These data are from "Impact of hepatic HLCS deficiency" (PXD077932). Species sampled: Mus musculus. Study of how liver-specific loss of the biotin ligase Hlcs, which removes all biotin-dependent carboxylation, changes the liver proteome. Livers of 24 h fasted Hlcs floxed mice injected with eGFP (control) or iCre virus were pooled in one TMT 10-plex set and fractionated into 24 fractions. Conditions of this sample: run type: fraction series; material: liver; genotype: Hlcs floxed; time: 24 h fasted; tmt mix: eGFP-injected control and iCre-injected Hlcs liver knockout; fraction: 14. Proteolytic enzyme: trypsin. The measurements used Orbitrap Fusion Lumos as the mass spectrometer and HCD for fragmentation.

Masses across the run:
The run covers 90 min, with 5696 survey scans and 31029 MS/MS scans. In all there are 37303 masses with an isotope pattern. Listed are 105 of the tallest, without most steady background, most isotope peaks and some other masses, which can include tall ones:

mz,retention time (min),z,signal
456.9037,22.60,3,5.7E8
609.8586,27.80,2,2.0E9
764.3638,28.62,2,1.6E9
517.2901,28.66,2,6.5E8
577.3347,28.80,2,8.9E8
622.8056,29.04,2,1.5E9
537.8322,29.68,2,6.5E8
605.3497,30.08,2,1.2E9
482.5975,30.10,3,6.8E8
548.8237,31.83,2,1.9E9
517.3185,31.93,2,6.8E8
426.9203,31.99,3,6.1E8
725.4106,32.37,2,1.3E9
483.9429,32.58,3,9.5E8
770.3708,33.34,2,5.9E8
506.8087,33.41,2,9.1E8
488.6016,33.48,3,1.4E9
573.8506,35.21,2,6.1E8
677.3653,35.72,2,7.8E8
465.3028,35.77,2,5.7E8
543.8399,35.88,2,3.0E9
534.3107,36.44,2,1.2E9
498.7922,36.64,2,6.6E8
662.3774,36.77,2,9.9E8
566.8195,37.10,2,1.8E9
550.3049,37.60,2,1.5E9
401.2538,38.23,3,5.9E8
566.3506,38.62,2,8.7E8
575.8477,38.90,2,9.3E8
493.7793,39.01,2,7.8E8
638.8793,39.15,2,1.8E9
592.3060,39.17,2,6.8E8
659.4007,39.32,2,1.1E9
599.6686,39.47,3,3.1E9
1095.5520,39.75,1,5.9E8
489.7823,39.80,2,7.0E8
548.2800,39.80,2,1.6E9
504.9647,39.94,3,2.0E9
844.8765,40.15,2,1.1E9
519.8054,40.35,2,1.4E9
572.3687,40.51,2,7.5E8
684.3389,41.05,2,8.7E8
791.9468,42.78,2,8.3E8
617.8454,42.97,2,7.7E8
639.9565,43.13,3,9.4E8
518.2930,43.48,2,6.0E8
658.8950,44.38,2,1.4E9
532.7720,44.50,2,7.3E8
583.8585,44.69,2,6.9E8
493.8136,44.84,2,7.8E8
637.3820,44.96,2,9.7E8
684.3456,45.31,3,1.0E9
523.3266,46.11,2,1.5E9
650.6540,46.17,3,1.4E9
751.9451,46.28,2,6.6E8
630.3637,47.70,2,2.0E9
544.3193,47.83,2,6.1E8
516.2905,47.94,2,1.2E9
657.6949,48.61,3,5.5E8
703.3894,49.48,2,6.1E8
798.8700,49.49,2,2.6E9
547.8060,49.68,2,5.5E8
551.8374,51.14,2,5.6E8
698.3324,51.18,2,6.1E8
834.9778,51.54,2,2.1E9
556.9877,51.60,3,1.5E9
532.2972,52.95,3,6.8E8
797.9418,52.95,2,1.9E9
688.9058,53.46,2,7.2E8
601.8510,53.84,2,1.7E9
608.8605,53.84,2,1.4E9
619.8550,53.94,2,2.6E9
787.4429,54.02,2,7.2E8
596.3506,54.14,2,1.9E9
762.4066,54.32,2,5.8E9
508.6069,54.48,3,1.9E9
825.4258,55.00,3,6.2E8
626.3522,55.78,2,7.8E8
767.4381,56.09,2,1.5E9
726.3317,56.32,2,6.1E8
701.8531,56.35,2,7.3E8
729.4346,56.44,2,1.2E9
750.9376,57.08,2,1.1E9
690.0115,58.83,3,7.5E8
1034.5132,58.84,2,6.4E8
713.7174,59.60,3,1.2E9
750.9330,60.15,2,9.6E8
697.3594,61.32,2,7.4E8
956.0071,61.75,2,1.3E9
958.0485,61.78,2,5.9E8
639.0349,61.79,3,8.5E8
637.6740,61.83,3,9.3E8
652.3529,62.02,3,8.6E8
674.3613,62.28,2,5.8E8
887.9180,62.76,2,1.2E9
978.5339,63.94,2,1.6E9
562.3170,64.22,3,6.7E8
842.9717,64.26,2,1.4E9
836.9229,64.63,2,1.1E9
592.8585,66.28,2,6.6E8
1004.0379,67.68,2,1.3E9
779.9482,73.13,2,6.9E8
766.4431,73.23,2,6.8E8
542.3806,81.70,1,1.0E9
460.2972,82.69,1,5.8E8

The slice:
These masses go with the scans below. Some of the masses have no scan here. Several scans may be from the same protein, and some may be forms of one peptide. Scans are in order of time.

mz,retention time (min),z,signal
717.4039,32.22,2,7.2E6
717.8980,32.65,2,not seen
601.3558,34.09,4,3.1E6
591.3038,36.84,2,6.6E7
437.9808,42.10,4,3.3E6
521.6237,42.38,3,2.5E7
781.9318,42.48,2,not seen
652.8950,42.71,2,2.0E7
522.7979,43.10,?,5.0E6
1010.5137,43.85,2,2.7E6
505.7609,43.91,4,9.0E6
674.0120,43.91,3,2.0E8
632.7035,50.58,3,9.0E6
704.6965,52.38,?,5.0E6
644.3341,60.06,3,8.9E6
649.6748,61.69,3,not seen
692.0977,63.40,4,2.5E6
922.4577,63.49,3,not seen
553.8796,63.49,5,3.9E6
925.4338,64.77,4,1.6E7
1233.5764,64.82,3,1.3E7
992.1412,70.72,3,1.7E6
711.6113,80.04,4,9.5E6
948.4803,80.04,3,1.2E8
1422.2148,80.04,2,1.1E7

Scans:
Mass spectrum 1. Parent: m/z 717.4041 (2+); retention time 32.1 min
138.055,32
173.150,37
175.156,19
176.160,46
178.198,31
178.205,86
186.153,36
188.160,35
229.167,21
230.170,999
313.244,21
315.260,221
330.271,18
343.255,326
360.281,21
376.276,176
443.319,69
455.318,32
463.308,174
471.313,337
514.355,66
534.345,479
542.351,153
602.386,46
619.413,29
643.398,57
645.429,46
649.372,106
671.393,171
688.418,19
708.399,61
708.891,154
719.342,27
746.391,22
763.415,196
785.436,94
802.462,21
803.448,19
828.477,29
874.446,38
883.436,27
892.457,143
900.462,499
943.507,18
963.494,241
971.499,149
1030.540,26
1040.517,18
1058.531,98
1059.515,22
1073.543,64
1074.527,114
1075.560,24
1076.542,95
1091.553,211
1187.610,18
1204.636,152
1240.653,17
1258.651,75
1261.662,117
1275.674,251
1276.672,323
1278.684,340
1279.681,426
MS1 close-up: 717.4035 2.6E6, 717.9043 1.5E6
Proposed sequence: (+229.16)-LQAENDASK(+229.16)
How sure: secure, 99%
Annotation:
230.170	cleaved tag
315.260	a1
343.255	b1
376.276	y1
443.319	a2
463.308	y2
471.313	b2
514.355	a3
534.345	y3
542.351	b3
643.398	a4
649.372	y4
671.393	b4
708.399	precursor-H2O++
708.891	precursor-NH3++
746.391	y5-NH3
763.415	y5
785.436	b5
874.446	y6-H2O
883.436	b6-NH3
892.457	y6
900.462	b6
943.507	a7
963.494	y7
971.499	b7
1030.540	a8
1040.517	b8-H2O
1058.531	b8
1073.543	y8-H2O
1074.527	y8-NH3
1091.553	y8

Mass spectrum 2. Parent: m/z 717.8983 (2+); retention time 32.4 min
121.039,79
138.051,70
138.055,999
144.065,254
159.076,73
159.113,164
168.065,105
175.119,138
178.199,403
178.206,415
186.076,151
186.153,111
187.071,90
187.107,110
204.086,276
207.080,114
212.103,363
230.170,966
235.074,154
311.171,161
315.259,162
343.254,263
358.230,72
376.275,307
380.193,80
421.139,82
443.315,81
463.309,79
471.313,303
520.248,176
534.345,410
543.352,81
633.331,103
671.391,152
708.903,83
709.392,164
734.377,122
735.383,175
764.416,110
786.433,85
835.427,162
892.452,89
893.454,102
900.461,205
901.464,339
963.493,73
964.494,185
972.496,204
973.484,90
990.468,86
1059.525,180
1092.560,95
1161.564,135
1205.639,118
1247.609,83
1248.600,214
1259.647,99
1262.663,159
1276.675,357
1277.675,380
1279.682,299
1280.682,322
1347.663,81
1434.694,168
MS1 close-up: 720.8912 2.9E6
Relative to scan 1, this peptide measures about 0.99 Da heavier. Recurring here: scan 1's b1, b2, b4, y1, y2 and y3. Shifted by that mass: scan 1's b5 to 786.433, b6 to 901.464, b7 to 972.496, b8 to 1059.525, y5 to 764.416.
Proposed sequence: (+229.16)-LQAEN(+0.98)DASK(+229.16)
How sure: secure, 98%
Annotation:
230.170	cleaved tag
315.259	a1
343.254	b1
376.275	y1
443.315	a2
463.309	y2
471.313	b2
534.345	y3
671.391	b4
708.903	precursor-H2O++
709.392	precursor-NH3++
764.416	y5
786.433	b5
893.454	y6
901.464	b6
964.494	y7
972.496	b7
1059.525	b8
1092.560	y8

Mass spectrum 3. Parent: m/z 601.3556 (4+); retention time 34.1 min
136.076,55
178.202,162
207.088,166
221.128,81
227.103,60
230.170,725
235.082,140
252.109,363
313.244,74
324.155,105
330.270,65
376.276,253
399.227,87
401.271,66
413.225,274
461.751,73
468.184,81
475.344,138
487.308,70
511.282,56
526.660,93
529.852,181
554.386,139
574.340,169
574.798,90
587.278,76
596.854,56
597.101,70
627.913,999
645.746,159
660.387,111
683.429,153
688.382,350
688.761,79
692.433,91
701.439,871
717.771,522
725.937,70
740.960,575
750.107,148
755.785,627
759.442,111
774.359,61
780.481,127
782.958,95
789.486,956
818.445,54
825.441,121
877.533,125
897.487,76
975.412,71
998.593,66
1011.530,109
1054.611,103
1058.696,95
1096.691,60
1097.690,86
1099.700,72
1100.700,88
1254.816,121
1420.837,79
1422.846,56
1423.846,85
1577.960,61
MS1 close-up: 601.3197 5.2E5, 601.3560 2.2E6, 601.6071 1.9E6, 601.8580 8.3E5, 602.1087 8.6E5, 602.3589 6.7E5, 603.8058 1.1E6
Proposed sequence: HNSEK(+229.16)PPEPVK(+229.16)PEVK(+229.16)
How sure: secure, 99%
Annotation:
227.103	internal-PE
230.170	cleaved tag
235.082	b2-NH3
252.109	b2
324.155	internal-PPE
376.276	y1
413.225	b5++
461.751	b6++
468.184	b4
475.344	y2
487.308	internal-EK(+229.16)
526.660	y10+++
529.852	y5++
554.386	internal-PVK(+229.16)
574.340	internal-SEK(+229.16)
574.798	b8++
596.854	precursor-H2O++++
597.101	precursor-NH3++++
627.913	y7++
645.746	y11+++
683.429	y4-H2O
688.382	internal-NSEK(+229.16)
688.761	y12+++
692.433	y8++
701.439	y4
717.771	y13+++
740.960	y9++
755.785	y14+++
780.481	y10-H2O++
789.486	y10++
825.441	b5
877.533	internal-PPEPVK(+229.16)
1058.696	y5
1254.816	y7
1577.960	y10

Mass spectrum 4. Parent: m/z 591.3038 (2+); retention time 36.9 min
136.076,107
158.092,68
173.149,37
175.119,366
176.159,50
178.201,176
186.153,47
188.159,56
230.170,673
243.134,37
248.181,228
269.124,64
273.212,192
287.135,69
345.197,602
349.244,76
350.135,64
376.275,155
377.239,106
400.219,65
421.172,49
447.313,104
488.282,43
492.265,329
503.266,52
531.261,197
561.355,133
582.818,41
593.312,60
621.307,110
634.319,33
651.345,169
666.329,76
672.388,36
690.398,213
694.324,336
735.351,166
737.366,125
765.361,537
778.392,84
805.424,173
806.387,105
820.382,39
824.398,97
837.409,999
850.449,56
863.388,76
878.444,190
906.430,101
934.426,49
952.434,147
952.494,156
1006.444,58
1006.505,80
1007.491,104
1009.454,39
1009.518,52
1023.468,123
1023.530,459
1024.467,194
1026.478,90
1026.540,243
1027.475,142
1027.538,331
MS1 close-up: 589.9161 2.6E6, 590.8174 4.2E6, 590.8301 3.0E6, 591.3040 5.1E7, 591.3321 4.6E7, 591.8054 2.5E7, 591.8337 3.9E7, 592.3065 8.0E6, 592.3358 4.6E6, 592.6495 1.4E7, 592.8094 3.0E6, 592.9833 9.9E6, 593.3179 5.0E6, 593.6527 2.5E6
Proposed sequence: (+229.16)-N(+0.98)GEYALER
How sure: secure, 99%
Annotation:
136.076	Imm-Y
158.092	y1-NH3
175.119	y1
230.170	cleaved tag
287.135	y2-NH3
345.197	b1
350.135	internal-GEY
400.219	y3-NH3
421.172	internal-GEYA
488.282	y4
503.266	a3
531.261	b3
634.319	y5-NH3
651.345	y5
666.329	a4
694.324	b4
737.366	a5
765.361	b5
820.382	y7-NH3
837.409	y7
850.449	a6
878.444	b6
1007.491	b7

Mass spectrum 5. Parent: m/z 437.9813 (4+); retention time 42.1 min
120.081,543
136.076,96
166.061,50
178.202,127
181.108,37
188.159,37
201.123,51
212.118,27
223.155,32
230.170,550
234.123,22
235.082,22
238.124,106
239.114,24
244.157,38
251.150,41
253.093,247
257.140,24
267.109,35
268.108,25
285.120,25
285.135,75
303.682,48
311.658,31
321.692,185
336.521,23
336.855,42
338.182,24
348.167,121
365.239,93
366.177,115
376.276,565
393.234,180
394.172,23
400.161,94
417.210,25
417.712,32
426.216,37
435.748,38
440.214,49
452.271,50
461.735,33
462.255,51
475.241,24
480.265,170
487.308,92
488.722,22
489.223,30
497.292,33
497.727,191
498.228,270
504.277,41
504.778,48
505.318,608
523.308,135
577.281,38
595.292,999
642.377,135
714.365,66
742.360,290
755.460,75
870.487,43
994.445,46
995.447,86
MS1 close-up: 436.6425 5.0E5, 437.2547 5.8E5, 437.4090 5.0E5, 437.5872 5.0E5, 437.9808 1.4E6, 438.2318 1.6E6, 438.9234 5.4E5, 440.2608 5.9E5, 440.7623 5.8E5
Proposed sequence: (+229.16)-YSDFHDLHEK(+229.16)
How sure: secure, 99%
Annotation:
120.081	Imm-F
136.076	Imm-Y
223.155	internal-LH-CO
230.170	cleaved tag
239.114	internal-HE-CO
244.157	y2-H2O++
251.150	internal-LH
253.093	internal-HD
257.140	internal-FH-CO
267.109	internal-HE
285.135	internal-FH
321.692	y3++
336.521	y6+++
365.239	a1
366.177	internal-HDL
376.276	y1
393.234	b1
400.161	internal-DFH
435.748	y5++
440.214	b5++
452.271	a2
462.255	b2-H2O
480.265	b2
487.308	y2-H2O
488.722	b6-H2O++
497.727	b6++
504.277	y6++
504.778	y6++ 13C
505.318	y2
577.281	b3-H2O
595.292	b3
642.377	y3
714.365	a4
742.360	b4
755.460	y4
870.487	y5
994.445	b6

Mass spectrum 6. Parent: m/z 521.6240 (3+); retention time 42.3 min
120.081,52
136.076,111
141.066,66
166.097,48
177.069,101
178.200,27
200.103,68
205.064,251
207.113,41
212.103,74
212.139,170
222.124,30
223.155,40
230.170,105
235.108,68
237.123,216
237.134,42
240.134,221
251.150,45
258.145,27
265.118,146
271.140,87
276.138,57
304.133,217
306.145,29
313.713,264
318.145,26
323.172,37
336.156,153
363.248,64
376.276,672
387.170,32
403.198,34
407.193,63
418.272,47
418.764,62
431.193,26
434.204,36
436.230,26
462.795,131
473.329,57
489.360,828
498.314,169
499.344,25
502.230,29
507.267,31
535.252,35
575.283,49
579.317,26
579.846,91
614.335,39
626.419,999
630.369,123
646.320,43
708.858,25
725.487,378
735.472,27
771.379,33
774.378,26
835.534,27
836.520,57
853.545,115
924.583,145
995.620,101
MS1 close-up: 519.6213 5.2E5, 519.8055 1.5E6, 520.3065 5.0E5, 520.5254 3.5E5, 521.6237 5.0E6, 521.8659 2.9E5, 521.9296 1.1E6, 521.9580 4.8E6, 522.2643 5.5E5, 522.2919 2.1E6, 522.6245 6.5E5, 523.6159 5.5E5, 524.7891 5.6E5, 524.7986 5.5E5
Proposed sequence: M(+15.99)GVTYAAQVHLK(+229.16)
How sure: secure, 99%
Annotation:
136.076	Imm-Y
141.066	b2-CH4SO
177.069	a2
200.103	internal-AQ
205.064	b2
207.113	internal-YA-CO
223.155	internal-HL-CO
230.170	cleaved tag
235.108	internal-YA
237.123	internal-TY-CO
237.134	internal-VH
240.134	b3-CH4SO
251.150	internal-HL
258.145	internal-GVT
265.118	internal-TY
271.140	internal-AAQ
276.138	a3
304.133	b3
306.145	internal-YAA
313.713	y3++
318.145	internal-TYA-H2O
336.156	internal-TYA
363.248	y4++
376.276	y1
387.170	b4-H2O
407.193	internal-TYAA
418.764	y5-NH3++
434.204	internal-YAAQ
436.230	internal-AQVH
462.795	y6++
489.360	y2
498.314	y7++
575.283	b6-CH4SO
579.846	y8++
626.419	y3
630.369	y9++
646.320	b7-CH4SO
725.487	y4
774.378	b8-CH4SO
836.520	y5-NH3
853.545	y5
924.583	y6
995.620	y7

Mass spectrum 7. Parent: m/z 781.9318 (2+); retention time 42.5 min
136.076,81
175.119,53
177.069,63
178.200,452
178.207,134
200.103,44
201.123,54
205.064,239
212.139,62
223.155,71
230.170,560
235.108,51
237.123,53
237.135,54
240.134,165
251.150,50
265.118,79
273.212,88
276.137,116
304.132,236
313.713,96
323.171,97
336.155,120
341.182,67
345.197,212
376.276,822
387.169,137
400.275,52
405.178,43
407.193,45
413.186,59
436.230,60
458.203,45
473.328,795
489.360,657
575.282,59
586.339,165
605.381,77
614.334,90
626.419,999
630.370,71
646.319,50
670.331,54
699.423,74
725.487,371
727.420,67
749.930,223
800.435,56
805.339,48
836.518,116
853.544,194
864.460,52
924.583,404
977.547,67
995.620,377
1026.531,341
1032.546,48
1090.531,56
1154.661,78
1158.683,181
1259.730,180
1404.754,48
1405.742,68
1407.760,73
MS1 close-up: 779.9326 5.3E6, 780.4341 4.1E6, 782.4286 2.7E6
Same neutral mass as scan 6, in a different charge state and at about the same time. Recurring here: that scan's y1, y2, y3, y4, y5, y6, y7 and y9++.
Proposed sequence: M(+15.99)GVTYAAQVHLK(+229.16)
How sure: secure, 99%
Annotation:
136.076	Imm-Y
177.069	a2
200.103	internal-AQ
201.123	internal-VT
205.064	b2
223.155	internal-HL-CO
230.170	cleaved tag
235.108	internal-YA
237.123	internal-TY-CO
237.135	internal-VH
240.134	b3-CH4SO
251.150	internal-HL
265.118	internal-TY
276.137	a3
304.132	b3
336.155	internal-TYA
341.182	b4-CH4SO
376.276	y1
387.169	b4-H2O
405.178	b4
407.193	internal-TYAA
436.230	internal-AQVH
489.360	y2
575.282	b6-CH4SO
626.419	y3
630.370	y9++
646.319	b7-CH4SO
725.487	y4
749.930	precursor-CH4SO++
836.518	y5-NH3
853.544	y5
924.583	y6
995.620	y7
1158.683	y8
1259.730	y9

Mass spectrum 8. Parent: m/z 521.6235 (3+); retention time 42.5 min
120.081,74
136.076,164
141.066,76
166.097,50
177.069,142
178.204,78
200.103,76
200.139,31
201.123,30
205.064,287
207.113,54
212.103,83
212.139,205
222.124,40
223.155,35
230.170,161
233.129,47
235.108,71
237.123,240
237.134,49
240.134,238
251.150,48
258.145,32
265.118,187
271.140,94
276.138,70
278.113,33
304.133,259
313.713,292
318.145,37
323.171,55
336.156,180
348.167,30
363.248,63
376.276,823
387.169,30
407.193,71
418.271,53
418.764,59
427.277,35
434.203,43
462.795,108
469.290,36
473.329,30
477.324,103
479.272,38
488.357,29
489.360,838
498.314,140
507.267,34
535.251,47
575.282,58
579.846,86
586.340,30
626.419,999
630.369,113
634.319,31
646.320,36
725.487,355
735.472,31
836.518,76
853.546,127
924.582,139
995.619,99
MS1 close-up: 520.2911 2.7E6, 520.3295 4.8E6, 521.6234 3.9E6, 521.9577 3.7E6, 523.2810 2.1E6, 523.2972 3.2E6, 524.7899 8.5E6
Same neutral mass as scan 7, in a different charge state and at about the same time. Recurring here: that scan's y1, y2, y3, y4, y5, y6, y7 and y9++.
Proposed sequence: M(+15.99)GVTYAAQVHLK(+229.16)
How sure: secure, 99%
Annotation:
136.076	Imm-Y
141.066	b2-CH4SO
177.069	a2
200.103	internal-AQ
201.123	internal-VT
205.064	b2
207.113	internal-YA-CO
223.155	internal-HL-CO
230.170	cleaved tag
235.108	internal-YA
237.123	internal-TY-CO
237.134	internal-VH
240.134	b3-CH4SO
251.150	internal-HL
258.145	internal-GVT
265.118	internal-TY
271.140	internal-AAQ
276.138	a3
304.133	b3
313.713	y3++
318.145	internal-TYA-H2O
336.156	internal-TYA
363.248	y4++
376.276	y1
387.169	b4-H2O
407.193	internal-TYAA
418.764	y5-NH3++
427.277	y5++
434.203	internal-YAAQ
462.795	y6++
489.360	y2
498.314	y7++
575.282	b6-CH4SO
579.846	y8++
626.419	y3
630.369	y9++
646.320	b7-CH4SO
725.487	y4
836.518	y5-NH3
853.546	y5
924.582	y6
995.619	y7

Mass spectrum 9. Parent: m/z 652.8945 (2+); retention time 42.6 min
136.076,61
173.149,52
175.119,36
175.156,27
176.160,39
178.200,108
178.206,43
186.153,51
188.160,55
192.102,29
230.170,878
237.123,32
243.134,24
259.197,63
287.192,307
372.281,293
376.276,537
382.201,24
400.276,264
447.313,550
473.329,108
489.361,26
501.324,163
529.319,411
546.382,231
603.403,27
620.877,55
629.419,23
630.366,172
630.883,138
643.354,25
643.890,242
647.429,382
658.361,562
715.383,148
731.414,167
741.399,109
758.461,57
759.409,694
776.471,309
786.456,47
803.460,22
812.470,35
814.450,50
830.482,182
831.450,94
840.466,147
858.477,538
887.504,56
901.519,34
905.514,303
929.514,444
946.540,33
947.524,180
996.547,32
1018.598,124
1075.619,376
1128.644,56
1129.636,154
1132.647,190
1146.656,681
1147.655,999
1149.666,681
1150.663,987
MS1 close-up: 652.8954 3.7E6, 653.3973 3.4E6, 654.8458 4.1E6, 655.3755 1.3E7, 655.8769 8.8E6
Proposed sequence: (+229.16)-GLEETVAK(+229.16)
How sure: secure, 99%
Annotation:
230.170	cleaved tag
243.134	internal-LE
259.197	a1
287.192	b1
372.281	a2
376.276	y1
400.276	b2
447.313	y2
501.324	a3
529.319	b3
546.382	y3
629.419	y4-H2O
630.366	a4
643.890	precursor-H2O++
647.429	y4
658.361	b4
731.414	a5
741.399	b5-H2O
758.461	y5-H2O
759.409	b5
776.471	y5
830.482	a6
840.466	b6-H2O
858.477	b6
887.504	y6-H2O
901.519	a7
905.514	y6
929.514	b7
1018.598	y7

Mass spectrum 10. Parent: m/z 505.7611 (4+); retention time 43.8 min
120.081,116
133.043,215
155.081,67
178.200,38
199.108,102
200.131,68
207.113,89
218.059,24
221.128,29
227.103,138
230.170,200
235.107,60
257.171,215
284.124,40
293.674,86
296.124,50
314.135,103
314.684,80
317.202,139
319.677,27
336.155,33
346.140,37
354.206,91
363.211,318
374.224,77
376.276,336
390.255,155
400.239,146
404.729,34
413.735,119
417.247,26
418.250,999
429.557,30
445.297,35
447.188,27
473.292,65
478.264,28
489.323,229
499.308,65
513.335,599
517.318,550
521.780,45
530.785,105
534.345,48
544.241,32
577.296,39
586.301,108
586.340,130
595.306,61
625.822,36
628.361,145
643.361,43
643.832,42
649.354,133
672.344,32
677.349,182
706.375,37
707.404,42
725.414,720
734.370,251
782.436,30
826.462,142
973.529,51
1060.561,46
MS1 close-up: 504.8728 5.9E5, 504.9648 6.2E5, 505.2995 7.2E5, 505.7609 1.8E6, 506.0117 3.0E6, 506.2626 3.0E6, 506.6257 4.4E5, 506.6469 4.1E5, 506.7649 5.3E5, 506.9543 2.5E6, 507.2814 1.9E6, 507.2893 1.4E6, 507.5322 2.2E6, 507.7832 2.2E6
Proposed sequence: (+229.16)-STVC(+57.02)GPESFTPDHK(+229.16)
How sure: secure, 99%
Annotation:
120.081	Imm-F
133.043	Imm-C(cam)
155.081	internal-GP
199.108	internal-TP
207.113	internal-SF-CO
218.059	internal-C(+57.02)G
227.103	internal-PE
230.170	cleaved tag
235.107	internal-SF
257.171	y2++
284.124	internal-GPE
296.124	internal-PES-H2O
314.135	internal-PES
314.684	y3++
317.202	b1
336.155	internal-SFT
354.206	y4-H2O++
363.211	y4++
376.276	y1
390.255	a2
400.239	b2-H2O
404.729	y5-H2O++
413.735	y5++
418.250	b2
429.557	y9+++
478.264	y6-H2O++
489.323	a3
499.308	b3-H2O
513.335	y2
517.318	b3
521.780	y7-H2O++
530.785	y7++
586.301	y8-H2O++
595.306	y8++
628.361	y3
643.832	y9++
649.354	a4
672.344	y10++
677.349	b4
706.375	a5
707.404	y4-H2O
725.414	y4
734.370	b5
826.462	y5
973.529	y6
1060.561	y7

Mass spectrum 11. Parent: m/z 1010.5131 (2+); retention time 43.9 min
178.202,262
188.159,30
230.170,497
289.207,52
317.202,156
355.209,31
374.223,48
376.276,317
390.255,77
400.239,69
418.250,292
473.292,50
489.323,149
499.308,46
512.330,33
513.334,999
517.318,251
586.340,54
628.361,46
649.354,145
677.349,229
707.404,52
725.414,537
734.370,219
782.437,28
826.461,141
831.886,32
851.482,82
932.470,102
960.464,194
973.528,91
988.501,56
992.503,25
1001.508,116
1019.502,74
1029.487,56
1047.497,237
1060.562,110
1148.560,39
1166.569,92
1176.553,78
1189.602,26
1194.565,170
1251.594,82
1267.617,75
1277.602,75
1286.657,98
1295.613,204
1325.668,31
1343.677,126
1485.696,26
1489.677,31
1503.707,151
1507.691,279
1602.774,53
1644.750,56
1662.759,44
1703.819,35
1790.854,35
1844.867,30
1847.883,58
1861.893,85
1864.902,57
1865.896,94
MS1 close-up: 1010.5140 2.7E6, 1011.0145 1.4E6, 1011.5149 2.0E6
Same neutral mass as scan 10, in a different charge state and at about the same time. Shared peaks include that scan's b5, y1, y2, y3, y4, y5, y6 and y7.
Proposed sequence: (+229.16)-STVC(+57.02)GPESFTPDHK(+229.16)
How sure: secure, 99%
Annotation:
230.170	cleaved tag
289.207	a1
317.202	b1
376.276	y1
390.255	a2
400.239	b2-H2O
418.250	b2
489.323	a3
499.308	b3-H2O
513.334	y2
517.318	b3
628.361	y3
649.354	a4
677.349	b4
707.404	y4-H2O
725.414	y4
734.370	b5
826.461	y5
932.470	a7
960.464	b7
973.528	y6
1001.508	precursor-H2O++
1019.502	a8
1029.487	b8-H2O
1047.497	b8
1060.562	y7
1166.569	a9
1176.553	b9-H2O
1189.602	y8
1194.565	b9
1267.617	a10
1277.602	b10-H2O
1286.657	y9
1295.613	b10
1325.668	y10-H2O
1343.677	y10
1485.696	y11-H2O
1489.677	b12-H2O
1503.707	y11
1507.691	b12
1602.774	y12
1644.750	b13
1703.819	y13

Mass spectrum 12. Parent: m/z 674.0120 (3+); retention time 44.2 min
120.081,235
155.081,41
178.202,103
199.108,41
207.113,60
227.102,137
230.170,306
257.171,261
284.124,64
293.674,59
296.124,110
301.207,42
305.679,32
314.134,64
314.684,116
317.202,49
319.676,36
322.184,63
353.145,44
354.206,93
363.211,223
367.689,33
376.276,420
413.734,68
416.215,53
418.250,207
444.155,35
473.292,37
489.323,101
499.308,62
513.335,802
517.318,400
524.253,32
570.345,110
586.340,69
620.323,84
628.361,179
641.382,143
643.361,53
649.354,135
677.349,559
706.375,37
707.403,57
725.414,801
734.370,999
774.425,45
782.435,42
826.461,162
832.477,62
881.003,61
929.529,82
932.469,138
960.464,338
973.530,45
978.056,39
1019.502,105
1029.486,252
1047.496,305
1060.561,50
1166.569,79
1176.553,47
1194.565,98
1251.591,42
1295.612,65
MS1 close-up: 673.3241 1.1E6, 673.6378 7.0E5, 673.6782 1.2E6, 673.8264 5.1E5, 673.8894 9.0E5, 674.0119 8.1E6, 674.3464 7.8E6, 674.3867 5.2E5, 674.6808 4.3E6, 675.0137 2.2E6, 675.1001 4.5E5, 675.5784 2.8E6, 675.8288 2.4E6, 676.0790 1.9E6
Same neutral mass as scan 10, at another charge and at about the same time. The peaks in common include that scan's y3, y3++, y4, y4++, y5, y5++, y6 and y7.
Proposed sequence: (+229.16)-STVC(+57.02)GPESFTPDHK(+229.16)
How sure: secure, 99%
Annotation:
120.081	Imm-F
155.081	internal-GP
199.108	internal-TP
227.102	internal-PE
230.170	cleaved tag
257.171	y2++
284.124	internal-GPE
296.124	internal-PES-H2O
305.679	y3-H2O++
314.134	internal-PES
314.684	y3++
317.202	b1
354.206	y4-H2O++
363.211	y4++
376.276	y1
413.734	y5++
418.250	b2
444.155	internal-C(+57.02)GPE
489.323	a3
499.308	b3-H2O
513.335	y2
517.318	b3
628.361	y3
649.354	a4
677.349	b4
706.375	a5
707.403	y4-H2O
725.414	y4
734.370	b5
826.461	y5
932.469	a7
960.464	b7
973.530	y6
1019.502	a8
1029.486	b8-H2O
1047.496	b8
1060.561	y7
1166.569	a9
1176.553	b9-H2O
1194.565	b9
1295.612	b10

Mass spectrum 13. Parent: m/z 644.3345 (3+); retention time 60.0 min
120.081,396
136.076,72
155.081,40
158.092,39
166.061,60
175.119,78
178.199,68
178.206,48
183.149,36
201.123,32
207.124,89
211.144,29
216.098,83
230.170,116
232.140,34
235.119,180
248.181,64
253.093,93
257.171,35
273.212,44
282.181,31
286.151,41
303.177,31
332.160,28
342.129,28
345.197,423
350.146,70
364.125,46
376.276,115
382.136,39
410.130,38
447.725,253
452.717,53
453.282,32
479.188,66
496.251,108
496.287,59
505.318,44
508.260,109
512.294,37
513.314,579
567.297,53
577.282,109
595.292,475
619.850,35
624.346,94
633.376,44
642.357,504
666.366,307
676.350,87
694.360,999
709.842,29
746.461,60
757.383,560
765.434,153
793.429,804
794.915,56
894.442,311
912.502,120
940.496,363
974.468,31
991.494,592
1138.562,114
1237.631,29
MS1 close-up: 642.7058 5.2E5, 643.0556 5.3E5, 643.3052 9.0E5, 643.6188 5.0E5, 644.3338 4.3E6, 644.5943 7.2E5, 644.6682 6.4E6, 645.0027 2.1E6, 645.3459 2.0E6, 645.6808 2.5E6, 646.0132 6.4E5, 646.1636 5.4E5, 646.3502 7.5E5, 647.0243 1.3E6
Proposed sequence: (+229.16)-N(+0.98)YSVVFPHDEPLAGR
How sure: secure, 99%
Annotation:
120.081	Imm-F
136.076	Imm-Y
158.092	y1-NH3
175.119	y1
183.149	internal-PL-CO
207.124	internal-PH-CO
211.144	internal-PL
230.170	cleaved tag
232.140	y2
235.119	internal-PH
253.093	internal-HD
282.181	internal-PLA
286.151	y3-NH3
303.177	y3
342.129	internal-DEP
345.197	b1
350.146	internal-PHD
364.125	internal-HDE-H2O
382.136	internal-HDE
447.725	y8++
479.188	internal-PHDE
496.251	y9++
496.287	y5-NH3
508.260	b2
513.314	y5
567.297	a3
577.282	b3-H2O
595.292	b3
624.346	y6-H2O
642.357	y6
666.366	a4
676.350	b4-H2O
694.360	b4
709.842	b10++
757.383	y7
765.434	a5
793.429	b5
894.442	y8
912.502	a6
940.496	b6
974.468	y9-NH3
991.494	y9
1138.562	y10
1237.631	y11

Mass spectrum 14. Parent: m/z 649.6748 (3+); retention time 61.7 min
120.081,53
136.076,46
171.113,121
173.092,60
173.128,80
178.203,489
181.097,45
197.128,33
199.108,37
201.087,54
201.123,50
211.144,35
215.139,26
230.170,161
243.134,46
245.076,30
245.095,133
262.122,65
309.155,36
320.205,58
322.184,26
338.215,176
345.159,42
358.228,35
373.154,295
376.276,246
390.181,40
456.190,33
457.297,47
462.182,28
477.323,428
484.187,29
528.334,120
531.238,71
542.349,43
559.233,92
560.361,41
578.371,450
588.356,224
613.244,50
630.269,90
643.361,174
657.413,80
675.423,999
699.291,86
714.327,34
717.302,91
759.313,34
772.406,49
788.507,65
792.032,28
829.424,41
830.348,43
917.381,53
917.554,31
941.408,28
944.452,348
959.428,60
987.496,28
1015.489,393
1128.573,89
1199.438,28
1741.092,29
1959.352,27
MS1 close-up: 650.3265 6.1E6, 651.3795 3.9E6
Proposed sequence: AEPM(+15.99)QWASLELPTTK(+229.16)
How sure: probable, 90%
Annotation:
173.092	a2
201.087	b2
230.170	cleaved tag
338.215	y4++
373.154	internal-PM(+15.99)Q
376.276	y1
462.182	internal-M(+15.99)QW
477.323	y2
559.233	internal-PM(+15.99)QW
560.361	y3-H2O
578.371	y3
630.269	internal-PM(+15.99)QWA
657.413	y4-H2O
675.423	y4
717.302	internal-PM(+15.99)QWAS
759.313	b6
788.507	y5
830.348	b7
917.381	b8
917.554	y6

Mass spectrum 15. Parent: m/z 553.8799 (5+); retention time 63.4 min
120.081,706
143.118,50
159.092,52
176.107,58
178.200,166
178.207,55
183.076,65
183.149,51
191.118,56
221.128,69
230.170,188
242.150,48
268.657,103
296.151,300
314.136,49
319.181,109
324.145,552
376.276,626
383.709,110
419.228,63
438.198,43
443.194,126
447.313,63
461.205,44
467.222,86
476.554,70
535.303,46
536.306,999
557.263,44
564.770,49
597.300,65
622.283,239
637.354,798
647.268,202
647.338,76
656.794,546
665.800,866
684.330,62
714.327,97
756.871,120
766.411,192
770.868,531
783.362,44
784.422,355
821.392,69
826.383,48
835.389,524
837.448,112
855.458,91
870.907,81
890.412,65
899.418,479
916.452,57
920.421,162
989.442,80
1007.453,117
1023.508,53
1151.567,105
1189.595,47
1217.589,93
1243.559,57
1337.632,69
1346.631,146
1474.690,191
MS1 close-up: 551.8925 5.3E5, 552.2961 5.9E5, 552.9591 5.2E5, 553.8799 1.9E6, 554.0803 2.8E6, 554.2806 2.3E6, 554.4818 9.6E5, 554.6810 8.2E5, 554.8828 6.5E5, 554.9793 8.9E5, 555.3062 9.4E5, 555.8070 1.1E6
Proposed sequence: HWHADLRPDDSPLEAGLAFTC(+57.02)K(+229.16)
How sure: secure, 99%
Annotation:
120.081	Imm-F
159.092	Imm-W
230.170	cleaved tag
242.150	internal-AGL
268.657	y2++
296.151	a2
319.181	y3++
324.145	b2
376.276	y1
383.709	y4-H2O++
419.228	y5-H2O++
443.194	b3-H2O
461.205	b3
476.554	b12+++
536.306	y2
557.263	b14+++
564.770	b9++
622.283	b10++
637.354	y3
647.268	b5
656.794	b11-H2O++
665.800	b11++
714.327	b12++
766.411	y4-H2O
770.868	b13++
784.422	y4
826.383	b14-H2O++
835.389	b14++
837.448	y5-H2O
855.458	y5
870.907	b15++
890.412	b16-H2O++
899.418	b16++
916.452	b7
1243.559	b10

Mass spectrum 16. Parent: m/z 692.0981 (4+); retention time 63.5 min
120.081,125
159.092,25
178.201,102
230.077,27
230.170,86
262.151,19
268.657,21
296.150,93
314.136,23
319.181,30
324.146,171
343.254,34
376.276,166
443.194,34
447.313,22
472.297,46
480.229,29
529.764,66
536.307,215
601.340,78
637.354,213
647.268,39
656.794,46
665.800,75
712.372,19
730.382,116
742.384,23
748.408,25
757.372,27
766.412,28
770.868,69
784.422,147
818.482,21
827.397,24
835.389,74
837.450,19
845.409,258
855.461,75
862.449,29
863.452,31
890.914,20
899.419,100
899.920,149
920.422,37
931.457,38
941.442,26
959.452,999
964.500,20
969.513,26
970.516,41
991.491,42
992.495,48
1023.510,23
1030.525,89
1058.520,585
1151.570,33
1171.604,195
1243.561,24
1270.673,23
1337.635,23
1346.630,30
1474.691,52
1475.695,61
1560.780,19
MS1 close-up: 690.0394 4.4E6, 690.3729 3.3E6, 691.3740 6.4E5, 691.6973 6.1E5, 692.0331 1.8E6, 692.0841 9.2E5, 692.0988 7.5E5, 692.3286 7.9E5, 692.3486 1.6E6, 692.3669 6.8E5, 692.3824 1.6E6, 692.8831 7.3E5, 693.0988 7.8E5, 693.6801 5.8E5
Same neutral mass as scan 15, in a different charge state and at about the same time. The peaks in common include that scan's b16++, y1, y2, y2++, y3, y3++, y4 and y5.
Proposed sequence: HWHADLRPDDSPLEAGLAFTC(+57.02)K(+229.16)
How sure: secure, 99%
Annotation:
120.081	Imm-F
159.092	Imm-W
230.170	cleaved tag
268.657	y2++
296.150	a2
319.181	y3++
324.146	b2
376.276	y1
443.194	b3-H2O
536.307	y2
637.354	y3
647.268	b5
656.794	b11-H2O++
665.800	b11++
766.412	y4-H2O
770.868	b13++
784.422	y4
835.389	b14++
837.450	y5-H2O
855.461	y5
899.419	b16++
899.920	b16++ 13C
1243.561	b10

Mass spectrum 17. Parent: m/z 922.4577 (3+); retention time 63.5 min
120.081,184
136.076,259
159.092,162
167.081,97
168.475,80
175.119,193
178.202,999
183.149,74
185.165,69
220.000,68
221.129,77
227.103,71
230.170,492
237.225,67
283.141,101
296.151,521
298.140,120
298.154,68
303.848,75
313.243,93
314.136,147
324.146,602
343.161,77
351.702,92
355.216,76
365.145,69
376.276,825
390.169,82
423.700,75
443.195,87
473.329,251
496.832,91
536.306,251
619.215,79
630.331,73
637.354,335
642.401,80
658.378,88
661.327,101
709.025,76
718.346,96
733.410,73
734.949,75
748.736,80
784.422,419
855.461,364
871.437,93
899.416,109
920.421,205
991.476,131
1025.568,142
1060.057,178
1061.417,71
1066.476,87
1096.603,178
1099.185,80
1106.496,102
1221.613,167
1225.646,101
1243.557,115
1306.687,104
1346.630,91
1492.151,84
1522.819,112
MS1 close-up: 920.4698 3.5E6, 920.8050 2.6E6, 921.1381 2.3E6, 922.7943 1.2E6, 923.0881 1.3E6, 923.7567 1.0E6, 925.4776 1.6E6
Same neutral mass as scan 15, at another charge and at about the same time. Shared peaks include scan 15's b2, b10, b16++, y1, y2, y3, y4 and y5.
Proposed sequence: HWHADLRPDDSPLEAGLAFTC(+57.02)K(+229.16)
How sure: secure, 99%
Annotation:
120.081	Imm-F
159.092	Imm-W
230.170	cleaved tag
296.151	a2
324.146	b2
376.276	y1
443.195	b3-H2O
536.306	y2
637.354	y3
784.422	y4
855.461	y5
899.416	b16++
991.476	b18++
1025.568	y7
1060.057	y17++
1096.603	y8
1221.613	y20++
1225.646	y9
1243.557	b10
1522.819	y12

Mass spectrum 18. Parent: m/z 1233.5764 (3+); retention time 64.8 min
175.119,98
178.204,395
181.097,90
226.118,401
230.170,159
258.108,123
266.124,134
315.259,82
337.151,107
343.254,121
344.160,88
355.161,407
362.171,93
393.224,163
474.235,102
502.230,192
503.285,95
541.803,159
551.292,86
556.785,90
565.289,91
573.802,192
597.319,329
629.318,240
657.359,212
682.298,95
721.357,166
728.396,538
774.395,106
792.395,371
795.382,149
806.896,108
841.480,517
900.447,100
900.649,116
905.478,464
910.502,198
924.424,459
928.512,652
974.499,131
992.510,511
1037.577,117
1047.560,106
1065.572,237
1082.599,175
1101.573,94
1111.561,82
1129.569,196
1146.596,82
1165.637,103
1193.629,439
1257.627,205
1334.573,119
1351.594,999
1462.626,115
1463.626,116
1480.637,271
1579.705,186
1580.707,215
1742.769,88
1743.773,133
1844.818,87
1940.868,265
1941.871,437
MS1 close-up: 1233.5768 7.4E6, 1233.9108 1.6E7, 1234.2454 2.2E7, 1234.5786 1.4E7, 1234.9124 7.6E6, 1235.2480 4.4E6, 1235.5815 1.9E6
Proposed sequence: (+229.16)-LC(+57.02)M(+15.99)AALSHQPQEFPTYVEPTNDEIC(+57.02)EAFR
How sure: secure, 99%
Annotation:
175.119	y1
226.118	internal-QP
230.170	cleaved tag
258.108	internal-QE
266.124	internal-HQ
315.259	a1
337.151	internal-PQE-H2O
343.254	b1
344.160	internal-PTY-H2O
355.161	internal-PQE
362.171	internal-PTY
393.224	y3
502.230	internal-PQEF
503.285	b2
565.289	b8++
629.318	b9++
657.359	b4-CH4SO
682.298	y5
721.357	b4
728.396	b5-CH4SO
792.395	b5
795.382	y6
841.480	b6-CH4SO
905.478	b6
924.424	y7
928.512	b7-CH4SO
974.499	b7-H2O
992.510	b7
1065.572	b8-CH4SO
1101.573	a8
1111.561	b8-H2O
1129.569	b8
1193.629	b9-CH4SO
1257.627	b9
1334.573	y11-NH3
1351.594	y11
1462.626	y12-H2O
1463.626	y12-H2O 13C
1480.637	y12
1579.705	y13
1580.707	b25-NH3++
1742.769	y14
1743.773	y14 13C
1940.868	y16
1941.871	y16 13C

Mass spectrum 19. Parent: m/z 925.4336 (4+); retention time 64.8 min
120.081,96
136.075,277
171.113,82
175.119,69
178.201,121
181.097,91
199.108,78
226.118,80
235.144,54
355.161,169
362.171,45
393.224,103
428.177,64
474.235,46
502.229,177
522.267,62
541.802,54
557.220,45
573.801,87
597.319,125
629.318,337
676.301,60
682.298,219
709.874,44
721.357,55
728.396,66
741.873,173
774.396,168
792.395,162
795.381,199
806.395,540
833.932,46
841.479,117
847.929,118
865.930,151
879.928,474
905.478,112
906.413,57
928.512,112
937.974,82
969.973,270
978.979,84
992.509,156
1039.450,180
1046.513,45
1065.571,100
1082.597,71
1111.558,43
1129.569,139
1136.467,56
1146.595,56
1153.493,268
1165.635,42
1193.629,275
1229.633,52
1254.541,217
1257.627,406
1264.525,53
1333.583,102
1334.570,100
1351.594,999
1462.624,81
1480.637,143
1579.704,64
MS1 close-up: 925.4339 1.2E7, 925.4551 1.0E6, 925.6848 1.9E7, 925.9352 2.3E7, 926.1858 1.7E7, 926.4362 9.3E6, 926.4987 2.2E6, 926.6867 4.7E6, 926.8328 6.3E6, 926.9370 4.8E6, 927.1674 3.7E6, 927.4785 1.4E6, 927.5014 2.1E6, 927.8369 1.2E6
Same neutral mass as scan 18, in a different charge state and at about the same time. The peaks in common include that scan's b9++, y1, y3, y5, y6, y11, y12 and y13.
Proposed sequence: (+229.16)-LC(+57.02)M(+15.99)AALSHQPQEFPTYVEPTNDEIC(+57.02)EAFR
How sure: secure, 99%
Annotation:
120.081	Imm-F
136.075	Imm-Y
171.113	internal-PT-CO
175.119	y1
181.097	internal-PT-H2O
199.108	internal-PT
226.118	internal-QP
355.161	internal-PQE
362.171	internal-PTY
393.224	y3
428.177	internal-PTND
502.229	internal-PQEF
522.267	y4
557.220	internal-PTNDE
629.318	b9++
676.301	y11++
682.298	y5
721.357	b4
728.396	b5-CH4SO
741.873	b11++
792.395	b5
795.381	y6
806.395	b12++
841.479	b6-CH4SO
879.928	b13++
905.478	b6
906.413	y7-H2O
928.512	b7-CH4SO
969.973	b15-H2O++
978.979	b15++
992.509	b7
1039.450	y8
1065.571	b8-CH4SO
1111.558	b8-H2O
1129.569	b8
1136.467	y9-NH3
1153.493	y9
1193.629	b9-CH4SO
1229.633	a9
1254.541	y10
1257.627	b9
1333.583	y11-H2O
1334.570	y11-NH3
1351.594	y11
1462.624	y12-H2O
1480.637	y12
1579.704	y13

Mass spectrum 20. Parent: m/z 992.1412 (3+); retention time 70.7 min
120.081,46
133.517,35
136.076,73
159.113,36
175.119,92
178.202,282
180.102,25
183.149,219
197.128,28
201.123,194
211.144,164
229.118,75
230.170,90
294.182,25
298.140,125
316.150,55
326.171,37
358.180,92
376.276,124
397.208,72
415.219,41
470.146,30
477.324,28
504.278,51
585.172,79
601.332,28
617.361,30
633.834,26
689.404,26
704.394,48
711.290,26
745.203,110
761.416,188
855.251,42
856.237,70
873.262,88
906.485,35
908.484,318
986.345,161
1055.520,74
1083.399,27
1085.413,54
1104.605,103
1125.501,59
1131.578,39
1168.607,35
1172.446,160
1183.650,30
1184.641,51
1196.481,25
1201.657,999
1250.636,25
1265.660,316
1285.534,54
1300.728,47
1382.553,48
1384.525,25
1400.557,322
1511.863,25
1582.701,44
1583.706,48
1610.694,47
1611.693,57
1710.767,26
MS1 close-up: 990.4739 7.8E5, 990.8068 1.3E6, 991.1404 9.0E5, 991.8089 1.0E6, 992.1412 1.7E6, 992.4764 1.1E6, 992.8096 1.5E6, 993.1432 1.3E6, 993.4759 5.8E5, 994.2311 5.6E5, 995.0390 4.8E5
Proposed sequence: DISVLQC(+57.02)HGDC(+57.02)DPLVPLM(+15.99)FGSLTVER
How sure: secure, 99%
Annotation:
120.081	Imm-F
175.119	y1
201.123	a2
229.118	b2
298.140	b3-H2O
316.150	b3
326.171	internal-DPL
358.180	internal-PLM(+15.99)
397.208	b4-H2O
415.219	b4
470.146	internal-C(+57.02)HGD
504.278	y4
617.361	y5
704.394	y6
761.416	y7
908.484	y8
1055.520	y9
1104.605	y10-CH4SO
1125.501	b10
1168.607	y10
1201.657	y11-CH4SO
1265.660	y11
1285.534	b11
1300.728	y12-CH4SO
1382.553	b12-H2O
1400.557	b12
1582.701	a14
1583.706	a14 13C
1610.694	b14
1611.693	b14 13C

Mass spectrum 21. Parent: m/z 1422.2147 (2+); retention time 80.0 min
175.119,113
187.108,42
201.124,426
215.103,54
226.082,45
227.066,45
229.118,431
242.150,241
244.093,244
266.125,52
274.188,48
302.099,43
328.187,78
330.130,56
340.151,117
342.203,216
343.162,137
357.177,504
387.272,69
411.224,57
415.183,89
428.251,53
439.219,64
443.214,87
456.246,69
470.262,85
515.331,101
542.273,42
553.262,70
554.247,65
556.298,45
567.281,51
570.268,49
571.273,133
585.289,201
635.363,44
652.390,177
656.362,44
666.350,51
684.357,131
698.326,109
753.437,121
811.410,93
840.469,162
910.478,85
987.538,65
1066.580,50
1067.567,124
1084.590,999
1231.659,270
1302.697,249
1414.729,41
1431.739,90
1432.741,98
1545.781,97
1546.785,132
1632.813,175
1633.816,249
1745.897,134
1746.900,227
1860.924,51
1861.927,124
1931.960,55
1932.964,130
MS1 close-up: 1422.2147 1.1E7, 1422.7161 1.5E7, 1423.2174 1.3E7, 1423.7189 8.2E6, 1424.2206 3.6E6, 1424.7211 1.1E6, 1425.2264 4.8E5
Proposed sequence: DILQDVLDADLSNEAFPFSTHQLVR
How sure: secure, 99%
Annotation:
175.119	y1
187.108	internal-DV-CO
201.124	a2
215.103	internal-DV
229.118	b2
242.150	internal-LQ
244.093	internal-QD
266.125	internal-HQ
274.188	y2
302.099	internal-DAD
328.187	internal-DVL
342.203	b3
343.162	internal-QDV
357.177	internal-LQD
387.272	y3
415.183	internal-LDAD
443.214	internal-DVLD
456.246	internal-LQDV
470.262	b4
515.331	y4
567.281	b5-H2O
570.268	internal-PFSTH
585.289	b5
635.363	y5-NH3
652.390	y5
656.362	a6
666.350	b6-H2O
684.357	b6
698.326	internal-PFSTHQ
753.437	y6
840.469	y7
987.538	y8
1066.580	y9-H2O
1067.567	y9-NH3
1084.590	y9
1231.659	y10
1302.697	y11
1431.739	y12
1432.741	y12 13C
1545.781	y13
1546.785	y13 13C
1632.813	y14
1633.816	y14 13C
1745.897	y15
1746.900	y15 13C
1860.924	y16
1931.960	y17

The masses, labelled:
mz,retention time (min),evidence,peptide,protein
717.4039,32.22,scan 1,(+229.16)-LQAENDASK(+229.16),Kif5b
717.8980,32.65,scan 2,(+229.16)-LQAEN(+0.98)DASK(+229.16),Kif5b
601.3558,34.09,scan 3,HNSEK(+229.16)PPEPVK(+229.16)PEVK(+229.16),Chordc1
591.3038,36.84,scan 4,(+229.16)-N(+0.98)GEYALER,Sardh
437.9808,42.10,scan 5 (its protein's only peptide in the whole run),(+229.16)-YSDFHDLHEK(+229.16),Nisch (rests on one peptide)
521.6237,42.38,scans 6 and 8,M(+15.99)GVTYAAQVHLK(+229.16),Sardh
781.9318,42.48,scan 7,M(+15.99)GVTYAAQVHLK(+229.16),Sardh
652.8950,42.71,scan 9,(+229.16)-GLEETVAK(+229.16),Kif5b
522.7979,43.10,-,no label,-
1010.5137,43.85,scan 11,(+229.16)-STVC(+57.02)GPESFTPDHK(+229.16),Sardh
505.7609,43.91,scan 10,(+229.16)-STVC(+57.02)GPESFTPDHK(+229.16),Sardh
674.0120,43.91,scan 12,(+229.16)-STVC(+57.02)GPESFTPDHK(+229.16),Sardh
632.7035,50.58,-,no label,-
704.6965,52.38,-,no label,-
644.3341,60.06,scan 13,(+229.16)-N(+0.98)YSVVFPHDEPLAGR,Sardh
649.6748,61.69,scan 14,AEPM(+15.99)QWASLELPTTK(+229.16),Chordc1
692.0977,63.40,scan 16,HWHADLRPDDSPLEAGLAFTC(+57.02)K(+229.16),Sardh
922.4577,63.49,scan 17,HWHADLRPDDSPLEAGLAFTC(+57.02)K(+229.16),Sardh
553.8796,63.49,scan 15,HWHADLRPDDSPLEAGLAFTC(+57.02)K(+229.16),Sardh
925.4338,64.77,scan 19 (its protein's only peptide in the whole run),(+229.16)-LC(+57.02)M(+15.99)AALSHQPQEFPTYVEPTNDEIC(+57.02)EAFR,Gc (rests on one peptide)
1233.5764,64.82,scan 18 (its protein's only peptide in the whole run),(+229.16)-LC(+57.02)M(+15.99)AALSHQPQEFPTYVEPTNDEIC(+57.02)EAFR,Gc (rests on one peptide)
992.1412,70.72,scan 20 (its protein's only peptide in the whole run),DISVLQC(+57.02)HGDC(+57.02)DPLVPLM(+15.99)FGSLTVER,Lypla1 (rests on one peptide)
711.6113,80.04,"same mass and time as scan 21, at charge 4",DILQDVLDADLSNEAFPFSTHQLVR,Sardh
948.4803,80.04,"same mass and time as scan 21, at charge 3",DILQDVLDADLSNEAFPFSTHQLVR,Sardh
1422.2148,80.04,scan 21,DILQDVLDADLSNEAFPFSTHQLVR,Sardh

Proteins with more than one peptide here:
- Scans 1, 2 and 9: 2 peptides of Kinesin-1 heavy chain (Kif5b, Q61768). These scans cover residues 477-485 and 784-791 of its 963 residues.
- Scans 3 and 14: 2 peptides of Cysteine and histidine-rich domain-containing protein 1 (Chordc1, Q9D1P4). These scans cover residues 64-78 and 307-321 of its 331 residues.
- Scans 4, 6, 7, 8, 10, 11, 12, 13, 15, 16, 17 and 21: 6 peptides of Sarcosine dehydrogenase, mitochondrial (Sardh, Q99LB7). These scans cover residues 379-392, 468-482, 693-717, 780-801 and 886-905 of its 919 residues.